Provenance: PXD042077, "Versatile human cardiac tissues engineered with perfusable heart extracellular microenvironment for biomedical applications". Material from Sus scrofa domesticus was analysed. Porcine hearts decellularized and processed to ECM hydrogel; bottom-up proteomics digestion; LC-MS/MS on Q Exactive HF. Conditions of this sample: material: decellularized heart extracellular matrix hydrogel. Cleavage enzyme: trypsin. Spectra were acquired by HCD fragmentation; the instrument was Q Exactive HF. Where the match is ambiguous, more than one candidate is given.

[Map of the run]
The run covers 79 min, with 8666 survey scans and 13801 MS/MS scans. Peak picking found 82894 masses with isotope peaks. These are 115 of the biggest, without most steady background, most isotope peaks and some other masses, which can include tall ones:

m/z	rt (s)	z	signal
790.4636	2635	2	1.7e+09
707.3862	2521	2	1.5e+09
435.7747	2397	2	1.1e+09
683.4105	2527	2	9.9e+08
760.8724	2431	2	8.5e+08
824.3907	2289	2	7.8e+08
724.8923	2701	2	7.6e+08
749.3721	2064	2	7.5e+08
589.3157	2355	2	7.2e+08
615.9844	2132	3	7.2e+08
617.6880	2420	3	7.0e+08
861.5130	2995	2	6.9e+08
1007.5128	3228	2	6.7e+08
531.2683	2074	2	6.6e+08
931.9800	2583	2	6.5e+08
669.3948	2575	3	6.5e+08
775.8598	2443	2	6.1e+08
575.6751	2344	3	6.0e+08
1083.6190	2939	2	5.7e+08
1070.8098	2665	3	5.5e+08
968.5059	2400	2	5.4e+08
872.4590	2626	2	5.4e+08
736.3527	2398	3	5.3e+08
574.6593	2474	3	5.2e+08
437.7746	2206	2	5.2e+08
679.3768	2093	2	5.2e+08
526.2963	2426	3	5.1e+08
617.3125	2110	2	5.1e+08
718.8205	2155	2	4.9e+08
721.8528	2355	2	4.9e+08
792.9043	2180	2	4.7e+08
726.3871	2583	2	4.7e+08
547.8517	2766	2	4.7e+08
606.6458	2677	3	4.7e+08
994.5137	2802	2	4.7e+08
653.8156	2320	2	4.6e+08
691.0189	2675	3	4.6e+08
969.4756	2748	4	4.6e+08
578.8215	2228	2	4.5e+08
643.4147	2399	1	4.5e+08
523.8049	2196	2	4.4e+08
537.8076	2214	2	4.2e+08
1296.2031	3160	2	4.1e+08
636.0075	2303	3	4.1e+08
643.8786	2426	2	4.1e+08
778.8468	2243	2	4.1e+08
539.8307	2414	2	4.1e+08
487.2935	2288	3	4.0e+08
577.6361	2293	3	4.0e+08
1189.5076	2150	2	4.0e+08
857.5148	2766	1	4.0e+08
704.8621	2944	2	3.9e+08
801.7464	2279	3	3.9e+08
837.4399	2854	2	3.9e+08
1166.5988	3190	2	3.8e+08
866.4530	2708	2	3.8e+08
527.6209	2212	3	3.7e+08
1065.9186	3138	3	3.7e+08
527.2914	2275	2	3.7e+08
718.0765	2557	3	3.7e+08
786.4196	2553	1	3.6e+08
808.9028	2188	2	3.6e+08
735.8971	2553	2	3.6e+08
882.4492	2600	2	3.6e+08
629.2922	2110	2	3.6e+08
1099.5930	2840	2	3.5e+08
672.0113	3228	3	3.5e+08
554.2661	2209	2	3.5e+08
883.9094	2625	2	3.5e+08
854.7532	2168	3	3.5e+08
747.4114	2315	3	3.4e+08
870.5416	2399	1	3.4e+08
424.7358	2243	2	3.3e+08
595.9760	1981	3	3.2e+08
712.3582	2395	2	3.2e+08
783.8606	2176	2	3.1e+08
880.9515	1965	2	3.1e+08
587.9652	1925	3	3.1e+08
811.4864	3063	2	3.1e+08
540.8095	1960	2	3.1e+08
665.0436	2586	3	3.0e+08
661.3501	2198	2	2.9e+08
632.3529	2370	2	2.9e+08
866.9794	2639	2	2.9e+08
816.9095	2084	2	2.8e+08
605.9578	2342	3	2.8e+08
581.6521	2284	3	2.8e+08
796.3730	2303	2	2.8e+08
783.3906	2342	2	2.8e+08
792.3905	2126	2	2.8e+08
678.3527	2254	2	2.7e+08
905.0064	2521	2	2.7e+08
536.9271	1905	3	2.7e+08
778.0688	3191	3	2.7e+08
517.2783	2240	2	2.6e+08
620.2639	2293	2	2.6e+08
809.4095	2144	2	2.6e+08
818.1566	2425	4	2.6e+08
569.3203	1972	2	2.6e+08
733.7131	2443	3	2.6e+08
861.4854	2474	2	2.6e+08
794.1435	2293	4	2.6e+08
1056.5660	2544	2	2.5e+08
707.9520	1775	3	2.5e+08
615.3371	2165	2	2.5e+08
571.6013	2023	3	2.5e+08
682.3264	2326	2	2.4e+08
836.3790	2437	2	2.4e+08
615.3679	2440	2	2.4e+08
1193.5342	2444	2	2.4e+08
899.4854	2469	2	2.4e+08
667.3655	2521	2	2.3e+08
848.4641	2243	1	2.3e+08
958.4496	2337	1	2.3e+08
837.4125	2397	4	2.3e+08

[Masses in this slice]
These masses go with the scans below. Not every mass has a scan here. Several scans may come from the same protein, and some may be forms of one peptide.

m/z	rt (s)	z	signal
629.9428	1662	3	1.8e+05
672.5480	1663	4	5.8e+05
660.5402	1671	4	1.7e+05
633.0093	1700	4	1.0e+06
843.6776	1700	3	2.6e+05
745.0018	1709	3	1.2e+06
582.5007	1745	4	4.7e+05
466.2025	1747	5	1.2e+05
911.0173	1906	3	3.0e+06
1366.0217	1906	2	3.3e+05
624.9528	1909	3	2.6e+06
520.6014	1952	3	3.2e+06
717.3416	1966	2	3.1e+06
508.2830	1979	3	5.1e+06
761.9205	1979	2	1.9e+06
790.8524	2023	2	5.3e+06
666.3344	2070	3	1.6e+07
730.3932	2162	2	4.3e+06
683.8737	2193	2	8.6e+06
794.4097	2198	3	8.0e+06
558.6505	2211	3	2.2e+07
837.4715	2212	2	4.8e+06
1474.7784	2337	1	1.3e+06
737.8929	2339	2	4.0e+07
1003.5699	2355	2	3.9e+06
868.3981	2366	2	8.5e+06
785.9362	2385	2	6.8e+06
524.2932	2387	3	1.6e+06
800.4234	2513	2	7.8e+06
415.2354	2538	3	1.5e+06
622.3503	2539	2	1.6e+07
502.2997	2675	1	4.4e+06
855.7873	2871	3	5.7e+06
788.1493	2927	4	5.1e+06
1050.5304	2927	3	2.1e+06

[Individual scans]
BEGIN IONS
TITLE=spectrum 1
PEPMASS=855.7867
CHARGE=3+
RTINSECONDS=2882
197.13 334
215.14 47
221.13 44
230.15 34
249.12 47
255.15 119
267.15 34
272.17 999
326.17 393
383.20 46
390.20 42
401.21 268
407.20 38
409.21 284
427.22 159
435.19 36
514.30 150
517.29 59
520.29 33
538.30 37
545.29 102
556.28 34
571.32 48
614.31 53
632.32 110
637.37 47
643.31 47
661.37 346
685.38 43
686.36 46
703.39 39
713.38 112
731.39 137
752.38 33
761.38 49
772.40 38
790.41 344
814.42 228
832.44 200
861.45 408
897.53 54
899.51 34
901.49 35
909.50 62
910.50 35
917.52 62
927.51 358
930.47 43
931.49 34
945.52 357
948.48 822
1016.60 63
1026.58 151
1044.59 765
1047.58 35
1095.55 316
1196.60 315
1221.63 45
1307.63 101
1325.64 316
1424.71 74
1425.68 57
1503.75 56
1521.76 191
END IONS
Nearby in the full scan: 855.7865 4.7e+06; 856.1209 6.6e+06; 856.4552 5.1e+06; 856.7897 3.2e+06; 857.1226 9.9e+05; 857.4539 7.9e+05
Candidates:
  FFLHSVTLVPVETFSAEFLEPR: 99%
Peak identities: y2 = 272.17, y3 = 401.21, y4 = 514.30, y5 = 661.37, y6 = 790.41, y7 = 861.45, y8 = 948.48, y9 = 1095.55, y10 = 1196.60, y11 = 1325.64, y12 = 1424.71, y13 = 1521.76, y13^2 = 761.38, b4 = 545.29, b5 = 632.32, b6 = 731.39, b7 = 832.44, b8 = 945.52, b9 = 1044.59, b10^2 = 571.32, b12^2 = 685.38, y2-17 = 255.15, y3-18 = 383.20, y6-18 = 772.40, y8-18 = 930.47, y11-18 = 1307.63, y13-18 = 1503.75, y13-18^2 = 752.38, b5-18 = 614.31, b6-18 = 713.38, b7-18 = 814.42, b8-18 = 927.51, b9-18 = 1026.58, a2 = 267.15, a4 = 517.29, a6 = 703.39, a8 = 917.52, a9 = 1016.60, int VP = 197.13, int TL = 215.14, int TF-28 = 221.13, int TF = 249.12, int PVE = 326.17, int EFL = 390.20, int PVET = 427.22, int FSAE = 435.19

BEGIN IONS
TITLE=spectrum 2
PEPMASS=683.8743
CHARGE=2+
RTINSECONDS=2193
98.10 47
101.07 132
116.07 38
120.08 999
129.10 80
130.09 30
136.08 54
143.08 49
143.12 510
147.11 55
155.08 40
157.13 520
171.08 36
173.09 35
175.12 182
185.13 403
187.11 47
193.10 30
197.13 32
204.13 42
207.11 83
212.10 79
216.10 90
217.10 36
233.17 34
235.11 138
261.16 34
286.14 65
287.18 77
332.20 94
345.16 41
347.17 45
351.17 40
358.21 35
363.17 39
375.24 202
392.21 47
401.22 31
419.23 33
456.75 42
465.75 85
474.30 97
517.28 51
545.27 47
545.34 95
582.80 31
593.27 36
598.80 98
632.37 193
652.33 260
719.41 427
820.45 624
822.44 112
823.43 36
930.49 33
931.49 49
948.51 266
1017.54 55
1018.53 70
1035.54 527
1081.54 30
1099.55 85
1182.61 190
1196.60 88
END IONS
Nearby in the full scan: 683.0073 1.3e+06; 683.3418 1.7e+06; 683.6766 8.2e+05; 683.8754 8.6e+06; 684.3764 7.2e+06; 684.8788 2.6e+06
Candidates:
  ALFSQTSSAVSLR: 99%
Peak identities: y1 = 175.12, y3 = 375.24, y4 = 474.30, y5 = 545.34, y6 = 632.37, y7 = 719.41, y8 = 820.45, y9 = 948.51, y10 = 1035.54, y11 = 1182.61, b2 = 185.13, b3 = 332.20, b4 = 419.23, y3-17 = 358.21, y9-17 = 931.49, y9-18^2 = 465.75, y10-18 = 1017.54, y11-18^2 = 582.80, b4-18 = 401.22, a2 = 157.13, int VS = 187.11, int FS-28 = 207.11, int SQ = 216.10, int FS-18 = 217.10, int LF-28 = 233.17, int FS = 235.11, int LF = 261.16, int FSQ-18 = 345.16, int FSQ = 363.17, Imm-Q = 101.07, Imm-F = 120.08

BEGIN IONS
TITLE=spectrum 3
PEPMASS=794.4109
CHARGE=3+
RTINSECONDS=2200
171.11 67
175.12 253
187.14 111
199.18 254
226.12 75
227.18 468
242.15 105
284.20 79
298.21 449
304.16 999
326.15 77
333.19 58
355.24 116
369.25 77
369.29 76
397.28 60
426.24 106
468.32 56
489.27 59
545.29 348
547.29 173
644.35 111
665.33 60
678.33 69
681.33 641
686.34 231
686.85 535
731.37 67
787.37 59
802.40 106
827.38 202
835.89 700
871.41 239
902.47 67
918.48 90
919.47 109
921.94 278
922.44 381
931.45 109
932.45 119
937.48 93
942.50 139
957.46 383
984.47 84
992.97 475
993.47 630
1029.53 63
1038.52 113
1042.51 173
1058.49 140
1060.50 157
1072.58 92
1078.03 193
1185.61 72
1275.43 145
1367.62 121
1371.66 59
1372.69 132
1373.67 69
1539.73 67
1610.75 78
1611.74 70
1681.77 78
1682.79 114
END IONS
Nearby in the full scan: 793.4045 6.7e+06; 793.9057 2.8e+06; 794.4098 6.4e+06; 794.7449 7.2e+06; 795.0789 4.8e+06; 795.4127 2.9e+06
Candidates:
  LLAVAATAPPDAPNREEVFDER: 99%
Peak identities: y1 = 175.12, y2 = 304.16, y5 = 665.33, y11^2 = 681.33, y13^2 = 787.37, y14^2 = 835.89, y15^2 = 871.41, y16^2 = 921.94, y17^2 = 957.46, y18^2 = 992.97, y19^2 = 1042.51, y20^2 = 1078.03, b2 = 227.18, b3 = 298.21, b4 = 397.28, b5 = 468.32, y14-17^2 = 827.38, a2 = 199.18, a4 = 369.29, int AV = 171.11, int AVA = 242.15, int LAV = 284.20, int LAVA = 355.24, y16^2 iso1 = 922.44, y18^2 iso1 = 993.47
Apparently also in the isolation window: VSGPWEEADAEAVAR, charge 2, m/z 793.88; its peaks: y7 = 731.37, y8 = 802.40, y9 = 931.45, y10 = 1060.50

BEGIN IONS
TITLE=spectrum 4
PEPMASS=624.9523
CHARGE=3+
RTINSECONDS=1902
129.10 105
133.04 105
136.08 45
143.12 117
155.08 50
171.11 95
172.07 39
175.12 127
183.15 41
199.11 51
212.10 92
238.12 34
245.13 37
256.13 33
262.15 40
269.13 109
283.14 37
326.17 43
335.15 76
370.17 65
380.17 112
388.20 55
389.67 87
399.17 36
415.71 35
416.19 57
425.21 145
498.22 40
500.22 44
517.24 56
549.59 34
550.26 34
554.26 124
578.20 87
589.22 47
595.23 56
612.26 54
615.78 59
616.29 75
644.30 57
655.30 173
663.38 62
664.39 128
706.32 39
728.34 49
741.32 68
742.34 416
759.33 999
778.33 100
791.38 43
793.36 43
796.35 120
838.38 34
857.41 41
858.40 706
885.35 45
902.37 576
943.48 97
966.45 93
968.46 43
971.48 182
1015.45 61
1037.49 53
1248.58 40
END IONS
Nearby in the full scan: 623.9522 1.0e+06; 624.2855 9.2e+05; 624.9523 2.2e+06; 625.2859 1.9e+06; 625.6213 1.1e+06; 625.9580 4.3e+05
Candidates:
  (cam)-ISRDDDVIC(cam)STEYSR: 85%
Peak identities: y1 = 175.12, y2 = 262.15, y3 = 425.21, y4 = 554.26, y5 = 655.30, y6 = 742.34, y7 = 902.37, y8 = 1015.45, b1 = 171.11, b5 = 644.30, b6 = 759.33, b6^2 = 380.17, b7 = 858.40, b8 = 971.48, y2-17 = 245.13, b6-18 = 741.32, a1 = 143.12, a8 = 943.48, Imm-C(cam) = 133.04, Imm-Y = 136.08

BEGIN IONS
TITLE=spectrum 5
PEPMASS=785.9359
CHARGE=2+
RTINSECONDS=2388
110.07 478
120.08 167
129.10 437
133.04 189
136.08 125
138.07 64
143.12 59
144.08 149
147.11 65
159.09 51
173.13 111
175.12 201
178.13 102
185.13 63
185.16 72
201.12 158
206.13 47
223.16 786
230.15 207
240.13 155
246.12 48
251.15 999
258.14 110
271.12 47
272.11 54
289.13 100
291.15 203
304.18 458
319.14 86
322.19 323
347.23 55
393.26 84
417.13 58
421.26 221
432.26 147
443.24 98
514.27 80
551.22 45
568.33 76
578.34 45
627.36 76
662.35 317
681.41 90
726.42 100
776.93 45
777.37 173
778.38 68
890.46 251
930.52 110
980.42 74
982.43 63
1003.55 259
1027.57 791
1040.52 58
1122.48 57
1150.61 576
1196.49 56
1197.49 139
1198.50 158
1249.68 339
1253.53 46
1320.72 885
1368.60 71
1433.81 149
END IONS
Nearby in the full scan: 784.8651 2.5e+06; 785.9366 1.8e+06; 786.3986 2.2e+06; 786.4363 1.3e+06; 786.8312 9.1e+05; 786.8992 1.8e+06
Candidates:
  HLAVFLLDTEASVR: 99%
Peak identities: y1 = 175.12, y4 = 432.26, y6 = 662.35, y7 = 777.37, y8 = 890.46, y9 = 1003.55, y10 = 1150.61, y11 = 1249.68, y12 = 1320.72, y13 = 1433.81, b2 = 251.15, b3 = 322.19, b4 = 421.26, b5 = 568.33, b6 = 681.41, b3-18 = 304.18, a2 = 223.16, a4 = 393.26, precursor-18^2 = 776.93, int LA = 185.13, int ASV-18 = 240.13, int ASV = 258.14, Imm-H = 110.07, Imm-F = 120.08

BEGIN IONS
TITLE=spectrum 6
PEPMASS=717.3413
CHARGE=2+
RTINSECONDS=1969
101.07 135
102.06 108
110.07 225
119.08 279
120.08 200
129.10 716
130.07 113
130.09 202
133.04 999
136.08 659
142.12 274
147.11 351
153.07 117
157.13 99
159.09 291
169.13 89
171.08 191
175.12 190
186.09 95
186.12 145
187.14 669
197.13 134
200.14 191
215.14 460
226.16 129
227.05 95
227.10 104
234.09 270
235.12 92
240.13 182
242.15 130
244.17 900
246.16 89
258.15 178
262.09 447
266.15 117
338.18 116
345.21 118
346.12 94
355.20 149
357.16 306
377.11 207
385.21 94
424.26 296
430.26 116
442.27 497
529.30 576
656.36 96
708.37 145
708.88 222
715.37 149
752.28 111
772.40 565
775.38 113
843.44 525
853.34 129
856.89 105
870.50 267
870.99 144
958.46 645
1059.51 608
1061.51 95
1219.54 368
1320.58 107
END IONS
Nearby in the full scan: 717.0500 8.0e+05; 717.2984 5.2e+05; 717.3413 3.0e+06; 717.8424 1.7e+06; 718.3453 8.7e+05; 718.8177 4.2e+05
Candidates:
  ITC(cam)TDAGWSPTPK: 99%
Peak identities: y1 = 147.11, y2 = 244.17, y3 = 345.21, y4 = 442.27, y5 = 529.30, y6 = 715.37, y7 = 772.40, y8 = 843.44, y9 = 958.46, y10 = 1059.51, y11 = 1219.54, b2 = 215.14, y1-18 = 129.10, y1-17 = 130.09, y2-18 = 226.16, y4-18 = 424.26, b2-18 = 197.13, b3-18 = 357.16, a2 = 187.14, int TC(cam)-28 = 234.09, int TC(cam) = 262.09, int C(cam)TD = 377.11, Imm-C(cam) = 133.04, Imm-W = 159.09

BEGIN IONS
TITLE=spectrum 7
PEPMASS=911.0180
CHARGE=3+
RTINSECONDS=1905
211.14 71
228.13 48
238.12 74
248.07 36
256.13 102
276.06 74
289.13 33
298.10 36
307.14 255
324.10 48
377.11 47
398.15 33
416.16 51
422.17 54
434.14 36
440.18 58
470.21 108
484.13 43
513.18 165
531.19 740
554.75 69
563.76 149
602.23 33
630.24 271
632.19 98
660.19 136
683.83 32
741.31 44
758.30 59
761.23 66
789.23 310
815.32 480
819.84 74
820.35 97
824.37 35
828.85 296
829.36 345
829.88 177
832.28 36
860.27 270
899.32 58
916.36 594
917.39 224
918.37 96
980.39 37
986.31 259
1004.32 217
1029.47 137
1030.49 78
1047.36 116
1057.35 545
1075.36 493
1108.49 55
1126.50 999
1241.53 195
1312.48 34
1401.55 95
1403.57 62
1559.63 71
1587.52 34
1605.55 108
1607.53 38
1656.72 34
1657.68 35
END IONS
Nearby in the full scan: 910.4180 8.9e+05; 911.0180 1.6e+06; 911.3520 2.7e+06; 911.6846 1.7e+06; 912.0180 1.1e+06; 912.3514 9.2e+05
Candidates:
  SC(cam)DC(cam)HEAGSAPGTC(cam)DPLTGQC(cam)YC(cam)K: 99%
Peak identities: y2 = 307.14, y3 = 470.21, y4 = 630.24, y5 = 758.30, y6 = 815.32, y7 = 916.36, y9 = 1126.50, y9^2 = 563.76, y10 = 1241.53, y11 = 1401.55, y13 = 1559.63, y14^2 = 828.85, b2 = 248.07, b5 = 660.19, b6 = 789.23, b7 = 860.27, b9 = 1004.32, b10 = 1075.36, b15 = 1605.55, y2-18 = 289.13, y9-18 = 1108.49, y9-18^2 = 554.75, y14-18^2 = 819.84, b9-18 = 986.31, b10-18 = 1057.35, b13-18 = 1312.48, b15-18 = 1587.52, a5 = 632.19, a6 = 761.23, a7 = 832.28, a10 = 1047.36, int PL = 211.14, int SAP-18 = 238.12, int SAP = 256.13, int C(cam)D = 276.06, int C(cam)H = 298.10, int C(cam)Y = 324.10, int TC(cam)D = 377.11, int PGTC(cam) = 416.16, int GTC(cam)D = 434.14, int C(cam)YC(cam) = 484.13, int PGTC(cam)D = 531.19, y14-18^2 iso1 = 820.35

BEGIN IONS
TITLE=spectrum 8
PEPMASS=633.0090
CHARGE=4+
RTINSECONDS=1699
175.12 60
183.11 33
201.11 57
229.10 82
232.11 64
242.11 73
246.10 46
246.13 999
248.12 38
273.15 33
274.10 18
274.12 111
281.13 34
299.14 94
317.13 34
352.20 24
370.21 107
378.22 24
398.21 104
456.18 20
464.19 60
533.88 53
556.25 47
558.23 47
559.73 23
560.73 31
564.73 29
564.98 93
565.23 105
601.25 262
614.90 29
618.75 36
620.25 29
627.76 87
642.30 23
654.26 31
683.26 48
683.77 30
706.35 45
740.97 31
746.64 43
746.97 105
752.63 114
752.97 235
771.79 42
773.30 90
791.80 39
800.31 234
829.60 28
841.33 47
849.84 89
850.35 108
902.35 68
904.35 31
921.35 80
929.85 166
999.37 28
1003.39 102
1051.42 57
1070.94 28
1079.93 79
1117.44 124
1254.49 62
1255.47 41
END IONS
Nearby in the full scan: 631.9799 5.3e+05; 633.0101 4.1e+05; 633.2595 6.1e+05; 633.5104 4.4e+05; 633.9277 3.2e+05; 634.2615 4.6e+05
Candidates:
  C(cam)LPGSGVC(cam)VGC(cam)QHNTEGDHC(cam)ER: 99%
Peak identities: y1 = 175.12, y3 = 464.19, y4 = 601.25, y6 = 773.30, y7 = 902.35, y8 = 1003.39, y9 = 1117.44, y10 = 1254.49, y10^2 = 627.76, y12^2 = 771.79, y13^2 = 800.31, y13^3 = 533.88, y14^2 = 849.84, y15^2 = 929.85, y18^2 = 1051.42, y19^2 = 1079.93, y20^3 = 752.63, y20^4 = 564.73, b2 = 274.12, y10-18^2 = 618.75, y11-17^2 = 683.26, y13-17^2 = 791.80, y14-17^2 = 841.33, y15-17^2 = 921.35, y19-18^2 = 1070.94, a2 = 246.13, int PGS = 242.11, int PGSG = 299.14, int GVC(cam) = 317.13, int PGSGV = 398.21, int PGSGVC(cam) = 558.23, y20^3 iso1 = 752.97, y14^2 iso1 = 850.35

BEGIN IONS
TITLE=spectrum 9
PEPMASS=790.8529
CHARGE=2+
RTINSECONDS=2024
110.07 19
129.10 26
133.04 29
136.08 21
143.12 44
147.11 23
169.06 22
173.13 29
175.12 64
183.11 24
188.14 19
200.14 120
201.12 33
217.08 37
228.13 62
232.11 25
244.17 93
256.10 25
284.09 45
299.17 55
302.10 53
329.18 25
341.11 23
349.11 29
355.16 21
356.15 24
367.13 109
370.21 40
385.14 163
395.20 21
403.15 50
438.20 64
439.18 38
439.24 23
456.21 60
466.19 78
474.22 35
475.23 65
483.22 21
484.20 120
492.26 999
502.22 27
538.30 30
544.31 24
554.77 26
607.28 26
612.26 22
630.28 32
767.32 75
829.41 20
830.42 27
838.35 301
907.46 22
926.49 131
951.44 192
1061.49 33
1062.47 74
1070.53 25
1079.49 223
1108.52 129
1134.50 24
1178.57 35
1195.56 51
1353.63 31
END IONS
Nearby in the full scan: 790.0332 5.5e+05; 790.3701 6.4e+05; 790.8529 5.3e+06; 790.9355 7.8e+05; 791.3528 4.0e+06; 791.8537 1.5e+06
Candidates:
  EGDTVQIAC(cam)DPGYR: 99%
Peak identities: y1 = 175.12, y3 = 395.20, y4 = 492.26, y5 = 607.28, y6 = 767.32, y7 = 838.35, y8 = 951.44, y9 = 1079.49, y10 = 1178.57, b3 = 302.10, b4 = 403.15, b5 = 502.22, b6 = 630.28, y4-17 = 475.23, y9-18 = 1061.49, y9-17 = 1062.47, b2-18 = 169.06, b3-18 = 284.09, b4-18 = 385.14, b5-18 = 484.20, b6-18 = 612.26, a5 = 474.22, int TV-28 = 173.13, int TV-18 = 183.11, int VQ-28 = 200.14, int TV = 201.12, int DT = 217.08, int VQ = 228.13, int TVQ = 329.18, Imm-C(cam) = 133.04, Imm-Y = 136.08

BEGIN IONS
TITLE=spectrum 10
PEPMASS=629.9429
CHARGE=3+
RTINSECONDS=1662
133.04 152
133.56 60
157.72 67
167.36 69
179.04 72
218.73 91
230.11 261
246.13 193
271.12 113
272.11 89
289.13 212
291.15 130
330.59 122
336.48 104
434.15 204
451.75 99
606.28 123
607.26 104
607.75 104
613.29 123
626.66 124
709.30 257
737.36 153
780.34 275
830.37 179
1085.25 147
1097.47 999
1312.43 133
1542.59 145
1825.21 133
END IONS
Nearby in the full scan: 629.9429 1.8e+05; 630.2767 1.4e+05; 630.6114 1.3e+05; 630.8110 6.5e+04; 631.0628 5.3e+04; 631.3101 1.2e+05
Candidates:
  TQC(cam)LC(cam)KPGYAGTSC(cam)ER: 90%
Peak identities: y6 = 709.30, y7 = 780.34, y10 = 1097.47, y11^2 = 613.29, b2 = 230.11, int C(cam)LC(cam) = 434.15, Imm-C(cam) = 133.04

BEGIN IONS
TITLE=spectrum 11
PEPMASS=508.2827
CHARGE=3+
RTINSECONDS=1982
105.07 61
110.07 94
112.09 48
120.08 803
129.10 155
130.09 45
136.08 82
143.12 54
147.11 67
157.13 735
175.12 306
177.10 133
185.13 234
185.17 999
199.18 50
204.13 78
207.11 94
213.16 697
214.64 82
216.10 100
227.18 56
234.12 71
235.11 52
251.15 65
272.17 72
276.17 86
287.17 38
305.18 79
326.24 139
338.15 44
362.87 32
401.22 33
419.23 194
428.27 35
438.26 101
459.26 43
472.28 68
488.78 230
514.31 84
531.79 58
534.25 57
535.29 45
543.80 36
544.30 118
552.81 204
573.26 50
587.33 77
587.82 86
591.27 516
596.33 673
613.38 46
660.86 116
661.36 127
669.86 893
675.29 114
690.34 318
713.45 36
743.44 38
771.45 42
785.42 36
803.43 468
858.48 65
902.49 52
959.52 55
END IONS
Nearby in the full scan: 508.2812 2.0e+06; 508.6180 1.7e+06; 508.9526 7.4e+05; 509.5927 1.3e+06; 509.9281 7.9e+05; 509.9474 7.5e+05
Against scan 2, this peptide measures about 156.09 Da heavier. Shared peaks include scan 2's b2, b4 and y1.
Candidates:
  ALFSQTSSAVSLRR: 90%
Peak identities: y1 = 175.12, y8^2 = 438.26, y9^2 = 488.78, y10^2 = 552.81, y11^2 = 596.33, y12^2 = 669.86, b2 = 185.13, b4 = 419.23, y4-17 = 514.31, y5-17 = 613.38, y7-17 = 771.45, y8-17 = 858.48, y9-17 = 959.52, y10-18^2 = 543.80, y10-17^2 = 544.30, y11-17^2 = 587.82, y12-18^2 = 660.86, b4-18 = 401.22, a2 = 157.13, int FS-28 = 207.11, int SQ = 216.10, int FS = 235.11, Imm-R-17 = 112.09, Imm-F = 120.08, y12-18^2 iso1 = 661.36

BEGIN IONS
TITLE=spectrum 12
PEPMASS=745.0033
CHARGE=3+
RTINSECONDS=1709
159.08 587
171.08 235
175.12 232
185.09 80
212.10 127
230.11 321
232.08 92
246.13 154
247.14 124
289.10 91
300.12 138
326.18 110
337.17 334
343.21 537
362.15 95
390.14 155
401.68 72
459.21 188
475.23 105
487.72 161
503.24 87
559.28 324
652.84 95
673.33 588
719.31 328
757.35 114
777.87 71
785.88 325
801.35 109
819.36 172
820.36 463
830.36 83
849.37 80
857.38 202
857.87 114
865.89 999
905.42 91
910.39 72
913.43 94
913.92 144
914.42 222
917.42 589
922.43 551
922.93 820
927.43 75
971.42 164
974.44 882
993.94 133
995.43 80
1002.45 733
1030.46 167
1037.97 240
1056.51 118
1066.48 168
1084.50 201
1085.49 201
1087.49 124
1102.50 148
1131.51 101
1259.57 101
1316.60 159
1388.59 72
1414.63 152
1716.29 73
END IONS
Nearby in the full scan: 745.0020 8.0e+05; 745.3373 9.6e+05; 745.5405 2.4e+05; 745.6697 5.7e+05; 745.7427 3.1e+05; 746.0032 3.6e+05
Candidates:
  TGAC(cam)LC(cam)RPNTQGPTC(cam)SEPAR: 99%
Peak identities: y1 = 175.12, y3 = 343.21, y5 = 559.28, y6 = 719.31, y7 = 820.36, y8 = 917.42, y8^2 = 459.21, y9 = 974.44, y9^2 = 487.72, y10 = 1102.50, y13 = 1414.63, y14^2 = 785.88, y15^2 = 865.89, y16^2 = 922.43, y17^2 = 1002.45, y18^2 = 1037.97, y19^2 = 1066.48, b2 = 159.08, b3 = 230.11, b4 = 390.14, b7 = 819.36, b9 = 1030.46, b10 = 1131.51, b11 = 1259.57, b12 = 1316.60, y3-17 = 326.18, y10-18 = 1084.50, y15-17^2 = 857.38, y16-18^2 = 913.43, y16-17^2 = 913.92, y17-17^2 = 993.94, b3-18 = 212.10, b7-18 = 801.35, a4 = 362.15, int AC(cam) = 232.08, int GAC(cam) = 289.10, y16^2 iso1 = 922.93, y10-18 iso1 = 1085.49

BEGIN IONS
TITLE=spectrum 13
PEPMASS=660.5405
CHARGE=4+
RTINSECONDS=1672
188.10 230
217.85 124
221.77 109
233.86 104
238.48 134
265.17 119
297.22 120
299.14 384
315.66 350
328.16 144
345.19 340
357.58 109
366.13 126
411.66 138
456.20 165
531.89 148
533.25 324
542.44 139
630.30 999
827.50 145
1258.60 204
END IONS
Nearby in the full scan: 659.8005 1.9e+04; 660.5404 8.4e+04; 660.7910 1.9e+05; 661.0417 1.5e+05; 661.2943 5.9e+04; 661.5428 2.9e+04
Candidates:
  GRDGFPGPEDFGPEESFDAADEAAR: 60%
Peak identities: b5 = 533.25, b6 = 630.30, b6^2 = 315.66

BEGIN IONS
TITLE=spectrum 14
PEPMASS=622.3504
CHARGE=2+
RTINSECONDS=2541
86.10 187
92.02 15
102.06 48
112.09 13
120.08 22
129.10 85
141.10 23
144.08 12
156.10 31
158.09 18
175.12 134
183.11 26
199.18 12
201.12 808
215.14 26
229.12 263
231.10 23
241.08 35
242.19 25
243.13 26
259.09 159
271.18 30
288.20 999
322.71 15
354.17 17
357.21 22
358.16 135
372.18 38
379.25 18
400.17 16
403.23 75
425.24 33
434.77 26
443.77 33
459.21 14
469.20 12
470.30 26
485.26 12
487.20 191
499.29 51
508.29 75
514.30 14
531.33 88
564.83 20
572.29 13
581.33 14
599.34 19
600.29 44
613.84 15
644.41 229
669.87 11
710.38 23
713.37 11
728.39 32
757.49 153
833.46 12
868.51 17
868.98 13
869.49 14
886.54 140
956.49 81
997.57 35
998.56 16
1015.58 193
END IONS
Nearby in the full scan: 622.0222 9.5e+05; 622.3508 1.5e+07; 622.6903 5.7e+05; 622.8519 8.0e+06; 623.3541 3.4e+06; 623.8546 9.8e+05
Candidates:
  DIEEILKDIR: 99%
Peak identities: y1 = 175.12, y2 = 288.20, y3 = 403.23, y4 = 531.33, y5 = 644.41, y5^2 = 322.71, y6 = 757.49, y6^2 = 379.25, y7 = 886.54, y7^2 = 443.77, y8 = 1015.58, y8^2 = 508.29, y9^2 = 564.83, b2 = 229.12, b3 = 358.16, b4 = 487.20, b5 = 600.29, b6 = 713.37, b8 = 956.49, y1-17 = 158.09, y2-17 = 271.18, y4-17 = 514.30, y7-18^2 = 434.77, y8-18 = 997.57, y8-17 = 998.56, y8-18^2 = 499.29, b4-18 = 469.20, a2 = 201.12, a4 = 459.21, a5 = 572.29, precursor-17^2 = 613.84, int IE-28 = 215.14, int EE-28 = 231.10, int EE-18 = 241.08, int LK = 242.19, int IE = 243.13, int EE = 259.09, int IEE-18 = 354.17, int LKD = 357.21, int IEE = 372.18, int ILKD = 470.30, int IEEI = 485.26, Imm-L/I = 86.10, Imm-E = 102.06, Imm-R-17 = 112.09

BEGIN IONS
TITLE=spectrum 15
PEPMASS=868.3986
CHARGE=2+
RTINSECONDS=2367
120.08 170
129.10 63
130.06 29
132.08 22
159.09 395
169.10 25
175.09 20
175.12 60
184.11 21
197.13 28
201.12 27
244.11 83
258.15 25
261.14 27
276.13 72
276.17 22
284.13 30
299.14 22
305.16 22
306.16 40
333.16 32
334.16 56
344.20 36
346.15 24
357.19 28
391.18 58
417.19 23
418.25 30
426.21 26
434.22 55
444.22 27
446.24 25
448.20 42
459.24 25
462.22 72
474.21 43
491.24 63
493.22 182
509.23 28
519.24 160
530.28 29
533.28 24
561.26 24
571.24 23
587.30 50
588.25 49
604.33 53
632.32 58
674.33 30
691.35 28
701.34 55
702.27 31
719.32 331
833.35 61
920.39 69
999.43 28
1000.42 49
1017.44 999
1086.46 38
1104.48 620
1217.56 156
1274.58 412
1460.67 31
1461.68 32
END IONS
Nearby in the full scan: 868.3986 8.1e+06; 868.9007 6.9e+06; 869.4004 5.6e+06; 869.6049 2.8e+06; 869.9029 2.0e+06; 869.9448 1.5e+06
Candidates:
  AGFWGLSPSNPEGC(cam)TR: 99%
Peak identities: y1 = 175.12, y2 = 276.17, y4 = 493.22, y6 = 719.32, y7 = 833.35, y8 = 920.39, y9 = 1017.44, y9^2 = 509.23, y10 = 1104.48, y11 = 1217.56, y12 = 1274.58, y13 = 1460.67, b3 = 276.13, b4 = 462.22, b5 = 519.24, b6 = 632.32, y9-18 = 999.43, y9-17 = 1000.42, y10-18 = 1086.46, b7-18 = 701.34, a4 = 434.22, a5 = 491.24, a6 = 604.33, int LS = 201.12, int WG = 244.11, int GLS = 258.15, int PEG = 284.13, int PSN = 299.14, int FW-28 = 306.16, int FW = 334.16, int WGL = 357.19, int GFW = 391.18, int GFWG = 448.20, Imm-F = 120.08, Imm-W = 159.09, y13 iso1 = 1461.68

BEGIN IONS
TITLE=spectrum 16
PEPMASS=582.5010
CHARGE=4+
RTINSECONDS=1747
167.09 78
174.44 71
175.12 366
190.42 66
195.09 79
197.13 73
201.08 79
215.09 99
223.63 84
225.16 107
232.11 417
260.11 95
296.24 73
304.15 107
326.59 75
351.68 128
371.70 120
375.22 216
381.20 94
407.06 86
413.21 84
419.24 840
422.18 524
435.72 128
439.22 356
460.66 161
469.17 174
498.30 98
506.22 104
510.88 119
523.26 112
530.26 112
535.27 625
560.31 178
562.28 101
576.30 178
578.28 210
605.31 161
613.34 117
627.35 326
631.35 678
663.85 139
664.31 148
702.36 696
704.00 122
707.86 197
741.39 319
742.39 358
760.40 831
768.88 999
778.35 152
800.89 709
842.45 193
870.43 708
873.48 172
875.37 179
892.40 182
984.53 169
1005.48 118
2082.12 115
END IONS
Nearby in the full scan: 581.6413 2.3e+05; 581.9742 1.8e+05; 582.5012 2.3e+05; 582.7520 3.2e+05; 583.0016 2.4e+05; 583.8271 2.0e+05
Candidates:
  C(cam)VC(cam)HGHADVC(cam)DAKDPADPFR: 90%
Peak identities: y1 = 175.12, y3 = 419.24, y5 = 605.31, y6 = 702.36, y6^2 = 351.68, b2 = 260.11, b8^2 = 469.17, a2 = 232.11

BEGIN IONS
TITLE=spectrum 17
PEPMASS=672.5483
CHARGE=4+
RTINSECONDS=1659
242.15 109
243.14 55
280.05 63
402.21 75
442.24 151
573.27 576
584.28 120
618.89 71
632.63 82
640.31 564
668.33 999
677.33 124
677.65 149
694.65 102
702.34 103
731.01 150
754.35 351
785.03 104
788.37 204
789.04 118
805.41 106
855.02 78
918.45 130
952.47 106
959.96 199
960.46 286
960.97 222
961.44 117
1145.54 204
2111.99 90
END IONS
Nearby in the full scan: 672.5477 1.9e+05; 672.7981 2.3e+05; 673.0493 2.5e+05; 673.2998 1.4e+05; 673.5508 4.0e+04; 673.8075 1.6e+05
Candidates: unidentified

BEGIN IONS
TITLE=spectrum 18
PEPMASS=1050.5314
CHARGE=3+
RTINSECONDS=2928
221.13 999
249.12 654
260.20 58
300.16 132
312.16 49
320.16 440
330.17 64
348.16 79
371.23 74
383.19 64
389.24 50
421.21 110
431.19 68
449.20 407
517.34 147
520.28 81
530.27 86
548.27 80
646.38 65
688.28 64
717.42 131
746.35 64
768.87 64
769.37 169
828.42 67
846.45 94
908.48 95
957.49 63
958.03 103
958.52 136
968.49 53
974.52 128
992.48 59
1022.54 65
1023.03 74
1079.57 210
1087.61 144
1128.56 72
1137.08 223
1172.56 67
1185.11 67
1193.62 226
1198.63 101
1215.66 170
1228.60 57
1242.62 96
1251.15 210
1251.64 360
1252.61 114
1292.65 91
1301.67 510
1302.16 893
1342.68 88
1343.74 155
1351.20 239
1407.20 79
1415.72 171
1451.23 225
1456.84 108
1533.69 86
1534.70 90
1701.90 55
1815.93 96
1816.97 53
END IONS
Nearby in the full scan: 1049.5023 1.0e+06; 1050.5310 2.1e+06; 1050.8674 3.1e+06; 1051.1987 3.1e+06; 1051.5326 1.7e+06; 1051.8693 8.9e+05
Candidates:
  TFAEVTDLDNEVNNMLKQLQEAEKELK: 99%
Peak identities: y2 = 260.20, y3 = 389.24, y4 = 517.34, y5 = 646.38, y6 = 717.42, y7 = 846.45, y8 = 974.52, y9 = 1087.61, y10 = 1215.66, y11 = 1343.74, y12 = 1456.84, y15^2 = 908.48, y16^2 = 958.03, y17^2 = 1022.54, y18^2 = 1079.57, y19^2 = 1137.08, y20^2 = 1193.62, y21^2 = 1251.15, y22^2 = 1301.67, y23^2 = 1351.20, y24^2 = 1415.72, y25^2 = 1451.23, b2 = 249.12, b3 = 320.16, b4 = 449.20, b5 = 548.27, b22^2 = 1252.61, y3-18 = 371.23, y8-17 = 957.49, y10-17 = 1198.63, y19-17^2 = 1128.56, y20-17^2 = 1185.11, y21-17^2 = 1242.62, y22-18^2 = 1292.65, y23-17^2 = 1342.68, y24-17^2 = 1407.20, b4-18 = 431.19, b5-18 = 530.27, b7-18 = 746.35, a2 = 221.13, a4 = 421.21, a5 = 520.28, int AEV = 300.16, int EVT-18 = 312.16, int EVT = 330.17, int FAE = 348.16, y21^2 iso1 = 1251.64, y22^2 iso1 = 1302.16

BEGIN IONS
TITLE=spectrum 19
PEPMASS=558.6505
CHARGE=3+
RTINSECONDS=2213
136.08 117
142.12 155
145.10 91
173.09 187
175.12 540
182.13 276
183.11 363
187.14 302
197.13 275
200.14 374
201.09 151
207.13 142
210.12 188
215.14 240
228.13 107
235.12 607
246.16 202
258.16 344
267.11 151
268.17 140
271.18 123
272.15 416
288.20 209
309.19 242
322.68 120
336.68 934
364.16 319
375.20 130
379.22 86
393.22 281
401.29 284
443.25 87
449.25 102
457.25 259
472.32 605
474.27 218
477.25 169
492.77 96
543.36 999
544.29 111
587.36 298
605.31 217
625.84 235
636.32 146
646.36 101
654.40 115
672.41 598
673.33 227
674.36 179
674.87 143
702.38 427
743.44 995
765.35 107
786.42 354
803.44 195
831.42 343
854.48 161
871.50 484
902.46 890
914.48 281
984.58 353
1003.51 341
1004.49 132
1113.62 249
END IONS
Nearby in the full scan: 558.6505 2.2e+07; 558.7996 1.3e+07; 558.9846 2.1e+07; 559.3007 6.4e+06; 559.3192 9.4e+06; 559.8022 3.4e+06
Candidates:
  QVVPHELQAEAALLR: 99%
Peak identities: y1 = 175.12, y2 = 288.20, y3 = 401.29, y4 = 472.32, y5 = 543.36, y6 = 672.41, y7 = 743.44, y8 = 871.50, y9 = 984.58, y10 = 1113.62, y11^2 = 625.84, b2 = 228.13, b7 = 803.44, y2-17 = 271.18, y6-18 = 654.40, y8-17 = 854.48, b2-18 = 210.12, b3-18 = 309.19, b5-17 = 544.29, b5-18^2 = 272.15, b6-17 = 673.33, b6-18^2 = 336.68, b7-17 = 786.42, b7-18^2 = 393.22, b8-17 = 914.48, b8-18^2 = 457.25, b9-18^2 = 492.77, a2 = 200.14, int AE-28 = 173.09, int VP = 197.13, int AE = 201.09, int PH-28 = 207.13, int PH = 235.12, int HE = 267.11, int PHE = 364.16, int PHEL = 477.25, int PHELQ = 605.31

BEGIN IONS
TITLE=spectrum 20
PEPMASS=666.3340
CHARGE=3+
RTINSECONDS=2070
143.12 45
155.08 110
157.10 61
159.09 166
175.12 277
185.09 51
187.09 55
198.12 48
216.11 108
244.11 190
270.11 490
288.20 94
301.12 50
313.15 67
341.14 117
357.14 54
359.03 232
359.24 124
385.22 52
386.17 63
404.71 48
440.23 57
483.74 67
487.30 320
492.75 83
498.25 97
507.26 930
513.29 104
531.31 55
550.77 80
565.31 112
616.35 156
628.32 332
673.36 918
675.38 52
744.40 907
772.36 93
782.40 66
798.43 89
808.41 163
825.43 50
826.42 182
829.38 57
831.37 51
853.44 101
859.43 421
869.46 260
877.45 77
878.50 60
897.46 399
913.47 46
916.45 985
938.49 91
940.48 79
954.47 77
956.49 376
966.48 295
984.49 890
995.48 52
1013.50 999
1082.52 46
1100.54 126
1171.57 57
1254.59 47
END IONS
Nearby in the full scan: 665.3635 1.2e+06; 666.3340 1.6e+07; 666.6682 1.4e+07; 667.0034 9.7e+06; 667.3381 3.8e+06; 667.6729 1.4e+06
Candidates:
  GWLRDPTASPGDAGEQAIR: 99%
Peak identities: y1 = 175.12, y2 = 288.20, y3 = 359.24, y4 = 487.30, y5 = 616.35, y6 = 673.36, y7 = 744.40, y8 = 859.43, y9 = 916.45, y10 = 1013.50, y10^2 = 507.26, y11 = 1100.54, y11^2 = 550.77, y12 = 1171.57, y17^2 = 877.45, b2 = 244.11, b4 = 513.29, b5 = 628.32, b7 = 826.42, b8 = 897.46, b9 = 984.49, b9^2 = 492.75, y10-18 = 995.48, y10-18^2 = 498.25, y11-18 = 1082.52, b7-18 = 808.41, b7-18^2 = 404.71, b8-18^2 = 440.23, b9-18 = 966.48, b9-18^2 = 483.74, a2 = 216.11, a7 = 798.43, a8 = 869.46, a9 = 956.49, int PG = 155.08, int SP-28 = 157.10, int SP = 185.09, int PGD = 270.11, int GDAG = 301.12, int ASPG = 313.15, int PGDA = 341.14, int SPGD = 357.14, int LRD = 385.22, int AGEQ = 386.17, Imm-W = 159.09

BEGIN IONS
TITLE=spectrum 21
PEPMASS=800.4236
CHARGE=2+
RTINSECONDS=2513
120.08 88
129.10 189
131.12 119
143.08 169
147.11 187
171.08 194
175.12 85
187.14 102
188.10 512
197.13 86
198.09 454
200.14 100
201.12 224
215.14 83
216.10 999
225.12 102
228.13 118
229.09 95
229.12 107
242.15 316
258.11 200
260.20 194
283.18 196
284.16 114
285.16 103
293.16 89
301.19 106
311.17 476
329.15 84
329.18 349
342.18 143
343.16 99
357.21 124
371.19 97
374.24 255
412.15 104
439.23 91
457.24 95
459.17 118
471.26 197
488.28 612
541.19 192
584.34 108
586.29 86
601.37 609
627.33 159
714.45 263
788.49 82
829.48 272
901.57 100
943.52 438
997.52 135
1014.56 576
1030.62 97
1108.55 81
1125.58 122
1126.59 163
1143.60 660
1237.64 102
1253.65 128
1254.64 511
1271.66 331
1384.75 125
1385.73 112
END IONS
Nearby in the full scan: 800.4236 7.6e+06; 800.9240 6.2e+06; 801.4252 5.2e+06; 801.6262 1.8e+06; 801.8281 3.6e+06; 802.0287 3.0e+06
Candidates:
  NTLQEANDILNNLK: 99%
Peak identities: y1 = 147.11, y2 = 260.20, y3 = 374.24, y4 = 488.28, y5 = 601.37, y6 = 714.45, y7 = 829.48, y8 = 943.52, y9 = 1014.56, y10 = 1143.60, y11 = 1271.66, y12 = 1384.75, b2 = 216.10, b3 = 329.18, b4 = 457.24, b5 = 586.29, y1-18 = 129.10, y3-17 = 357.21, y4-17 = 471.26, y5-17 = 584.34, y11-18 = 1253.65, y11-17 = 1254.64, y11-18^2 = 627.33, b2-18 = 198.09, b3-18 = 311.17, b4-18 = 439.23, a2 = 188.10, a3 = 301.19, int TL-28 = 187.14, int TL-18 = 197.13, int LN-28 = 200.14, int DI-28 = 201.12, int TL = 215.14, int LN = 228.13, int NN = 229.09, int DI = 229.12, int LQ = 242.15, int QE = 258.11, int QEA = 329.15, int LNN = 342.18, int NDI = 343.16, int LQE = 371.19

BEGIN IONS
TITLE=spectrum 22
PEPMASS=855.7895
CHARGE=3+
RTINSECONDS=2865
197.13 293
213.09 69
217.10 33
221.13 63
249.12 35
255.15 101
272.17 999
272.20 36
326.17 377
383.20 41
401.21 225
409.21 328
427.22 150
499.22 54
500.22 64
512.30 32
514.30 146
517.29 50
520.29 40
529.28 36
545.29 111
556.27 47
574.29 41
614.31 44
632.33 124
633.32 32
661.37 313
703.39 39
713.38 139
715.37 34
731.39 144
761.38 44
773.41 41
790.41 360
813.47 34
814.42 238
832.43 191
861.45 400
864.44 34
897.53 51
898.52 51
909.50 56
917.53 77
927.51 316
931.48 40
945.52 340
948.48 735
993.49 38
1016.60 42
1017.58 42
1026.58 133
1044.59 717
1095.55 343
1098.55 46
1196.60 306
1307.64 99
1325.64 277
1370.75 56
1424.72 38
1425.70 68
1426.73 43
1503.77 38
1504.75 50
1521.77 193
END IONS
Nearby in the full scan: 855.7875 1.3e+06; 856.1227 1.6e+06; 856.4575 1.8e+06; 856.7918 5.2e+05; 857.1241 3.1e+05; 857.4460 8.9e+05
The same precursor as scan 1 and at about the same time. Recurring here: that scan's y7, y8, y9, y10, y11, y12, y13 and y13^2.
Candidates:
  FFLHSVTLVPVETFSAEFLEPR: 99%
Peak identities: y2 = 272.17, y3 = 401.21, y4 = 514.30, y5 = 661.37, y6 = 790.41, y7 = 861.45, y8 = 948.48, y9 = 1095.55, y10 = 1196.60, y11 = 1325.64, y12 = 1424.72, y13 = 1521.77, y13^2 = 761.38, b4 = 545.29, b5 = 632.33, b6 = 731.39, b7 = 832.43, b8 = 945.52, b9 = 1044.59, y2-17 = 255.15, y11-18 = 1307.64, y13-17 = 1504.75, b5-18 = 614.31, b6-18 = 713.38, b7-18 = 814.42, b8-18 = 927.51, b9-18 = 1026.58, a4 = 517.29, a6 = 703.39, a8 = 917.53, a9 = 1016.60, int VP = 197.13, int TF-28 = 221.13, int TF = 249.12, int PVE = 326.17, int PVET = 427.22, int PVETF = 574.29

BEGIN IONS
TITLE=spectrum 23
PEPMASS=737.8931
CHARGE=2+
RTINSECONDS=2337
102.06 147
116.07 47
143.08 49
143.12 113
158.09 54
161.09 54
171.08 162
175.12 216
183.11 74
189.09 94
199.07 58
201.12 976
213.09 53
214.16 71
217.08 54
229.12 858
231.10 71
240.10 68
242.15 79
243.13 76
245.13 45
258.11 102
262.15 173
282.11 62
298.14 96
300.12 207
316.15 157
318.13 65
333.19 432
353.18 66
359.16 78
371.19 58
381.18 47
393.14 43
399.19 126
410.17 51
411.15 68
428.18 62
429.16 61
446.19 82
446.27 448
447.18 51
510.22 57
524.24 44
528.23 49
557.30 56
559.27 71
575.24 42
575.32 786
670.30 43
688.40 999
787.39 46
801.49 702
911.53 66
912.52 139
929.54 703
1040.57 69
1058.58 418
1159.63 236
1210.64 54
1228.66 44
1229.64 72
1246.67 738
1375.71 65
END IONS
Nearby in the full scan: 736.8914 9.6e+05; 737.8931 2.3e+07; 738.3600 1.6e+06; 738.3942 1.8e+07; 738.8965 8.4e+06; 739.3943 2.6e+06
Candidates:
  VESTEQLIEIASR: 99%
Peak identities: y1 = 175.12, y2 = 262.15, y3 = 333.19, y4 = 446.27, y5 = 575.32, y6 = 688.40, y7 = 801.49, y8 = 929.54, y9 = 1058.58, y10 = 1159.63, y11 = 1246.67, y12 = 1375.71, b2 = 229.12, b3 = 316.15, b7 = 787.39, y1-17 = 158.09, y2-17 = 245.13, y5-18 = 557.30, y8-18 = 911.53, y8-17 = 912.52, y9-18 = 1040.57, y11-18 = 1228.66, y11-17 = 1229.64, b3-18 = 298.14, b4-18 = 399.19, b5-18 = 528.23, a2 = 201.12, int ST-28 = 161.09, int ST-18 = 171.08, int ST = 189.09, int ES-18 = 199.07, int TE-18 = 213.09, int QL-28 = 214.16, int ES = 217.08, int TE = 231.10, int EQ-18 = 240.10, int QL = 242.15, int IE = 243.13, int EQ = 258.11, int EST-18 = 300.12, int EST = 318.13, int EQL-18 = 353.18, int TEQ = 359.16, int EQL = 371.19, int STEQ = 446.19, Imm-E = 102.06

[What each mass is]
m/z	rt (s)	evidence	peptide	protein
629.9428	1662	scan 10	TQC(cam)LC(cam)KPGYAGTSC(cam)ER	Laminin subunit alpha-5 (A0A480MW82)
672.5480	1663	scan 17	unknown	-
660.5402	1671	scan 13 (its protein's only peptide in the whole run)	GRDGFPGPEDFGPEESFDAADEAAR (uncertain)	WDR33, if the peptide is right (rests on one peptide)
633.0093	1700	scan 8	C(cam)LPGSGVC(cam)VGC(cam)QHNTEGDHC(cam)ER	Laminin subunit alpha-5 (A0A480MW82)
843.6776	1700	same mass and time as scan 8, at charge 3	C(cam)LPGSGVC(cam)VGC(cam)QHNTEGDHC(cam)ER	Laminin subunit alpha-5 (A0A480MW82)
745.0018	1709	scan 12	TGAC(cam)LC(cam)RPNTQGPTC(cam)SEPAR	Laminin subunit alpha-5 (A0A480MW82)
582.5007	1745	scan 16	C(cam)VC(cam)HGHADVC(cam)DAKDPADPFR	Laminin subunit alpha-5 (A0A480MW82)
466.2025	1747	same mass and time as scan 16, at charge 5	C(cam)VC(cam)HGHADVC(cam)DAKDPADPFR	Laminin subunit alpha-5 (A0A480MW82)
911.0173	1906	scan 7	SC(cam)DC(cam)HEAGSAPGTC(cam)DPLTGQC(cam)YC(cam)K	Laminin subunit alpha-5 (A0A480MW82)
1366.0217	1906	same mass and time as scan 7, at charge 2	SC(cam)DC(cam)HEAGSAPGTC(cam)DPLTGQC(cam)YC(cam)K	Laminin subunit alpha-5 (A0A480MW82)
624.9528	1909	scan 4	(cam)-ISRDDDVIC(cam)STEYSR	Laminin subunit alpha-5 (A0A480MW82)
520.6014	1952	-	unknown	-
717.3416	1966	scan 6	ITC(cam)TDAGWSPTPK	Sushi domain-containing protein (A0A8D1Z724)
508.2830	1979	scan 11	ALFSQTSSAVSLRR	Laminin subunit alpha-5 (A0A480MW82)
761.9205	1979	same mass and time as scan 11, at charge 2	ALFSQTSSAVSLRR	Laminin subunit alpha-5 (A0A480MW82)
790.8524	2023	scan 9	EGDTVQIAC(cam)DPGYR	Sushi domain-containing protein (A0A8D1Z724)
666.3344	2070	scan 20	GWLRDPTASPGDAGEQAIR	VCL
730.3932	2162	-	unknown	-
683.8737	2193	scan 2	ALFSQTSSAVSLR	Laminin subunit alpha-5 (A0A480MW82)
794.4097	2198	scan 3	LLAVAATAPPDAPNREEVFDER	VCL
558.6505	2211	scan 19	QVVPHELQAEAALLR	Laminin subunit alpha-5 (A0A480MW82)
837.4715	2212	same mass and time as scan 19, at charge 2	QVVPHELQAEAALLR	Laminin subunit alpha-5 (A0A480MW82)
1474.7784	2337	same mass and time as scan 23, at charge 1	VESTEQLIEIASR	LAMC1
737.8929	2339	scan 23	VESTEQLIEIASR	LAMC1
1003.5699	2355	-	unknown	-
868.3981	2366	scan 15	AGFWGLSPSNPEGC(cam)TR	Laminin subunit alpha-5 (A0A480MW82)
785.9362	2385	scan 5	HLAVFLLDTEASVR	Laminin subunit alpha-5 (A0A480MW82)
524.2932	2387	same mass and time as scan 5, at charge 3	HLAVFLLDTEASVR	Laminin subunit alpha-5 (A0A480MW82)
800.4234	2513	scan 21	NTLQEANDILNNLK	LAMC1
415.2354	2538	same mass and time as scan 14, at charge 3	DIEEILKDIR	LAMC1
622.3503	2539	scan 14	DIEEILKDIR	LAMC1
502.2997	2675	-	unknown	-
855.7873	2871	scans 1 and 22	FFLHSVTLVPVETFSAEFLEPR	Laminin subunit alpha-5 (A0A480MW82)
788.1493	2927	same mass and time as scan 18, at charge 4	TFAEVTDLDNEVNNMLKQLQEAEKELK	LAMC1
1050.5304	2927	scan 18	TFAEVTDLDNEVNNMLKQLQEAEKELK	LAMC1

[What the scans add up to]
- Scans 1, 2, 4, 5, 7, 8, 10, 11, 12, 15, 16, 19 and 22: 12 peptides of Laminin subunit alpha-5 (A0A480MW82). These scans cover residues 206-220, 299-318, 757-772, 842-861, 1158-1171, 1179-1200, 1573-1596, 1658-1672, 1790-1803, 1866-1887 and 1929-1944 of its 3695 residues.
- Scans 3 and 20: 2 peptides of Vinculin (VCL, P26234). These scans cover residues 283-301 and 609-630 of its 1135 residues.
- Scans 6 and 9: 2 peptides of Sushi domain-containing protein (A0A8D1Z724). These scans cover residues 82-94 and 118-131 of its 281 residues.
- Scans 14, 18, 21 and 23: 4 peptides of Laminin subunit gamma-1 (LAMC1, A0A8D0REQ7). These scans cover residues 1137-1149, 1357-1370, 1449-1475 and 1577-1586 of its 1608 residues.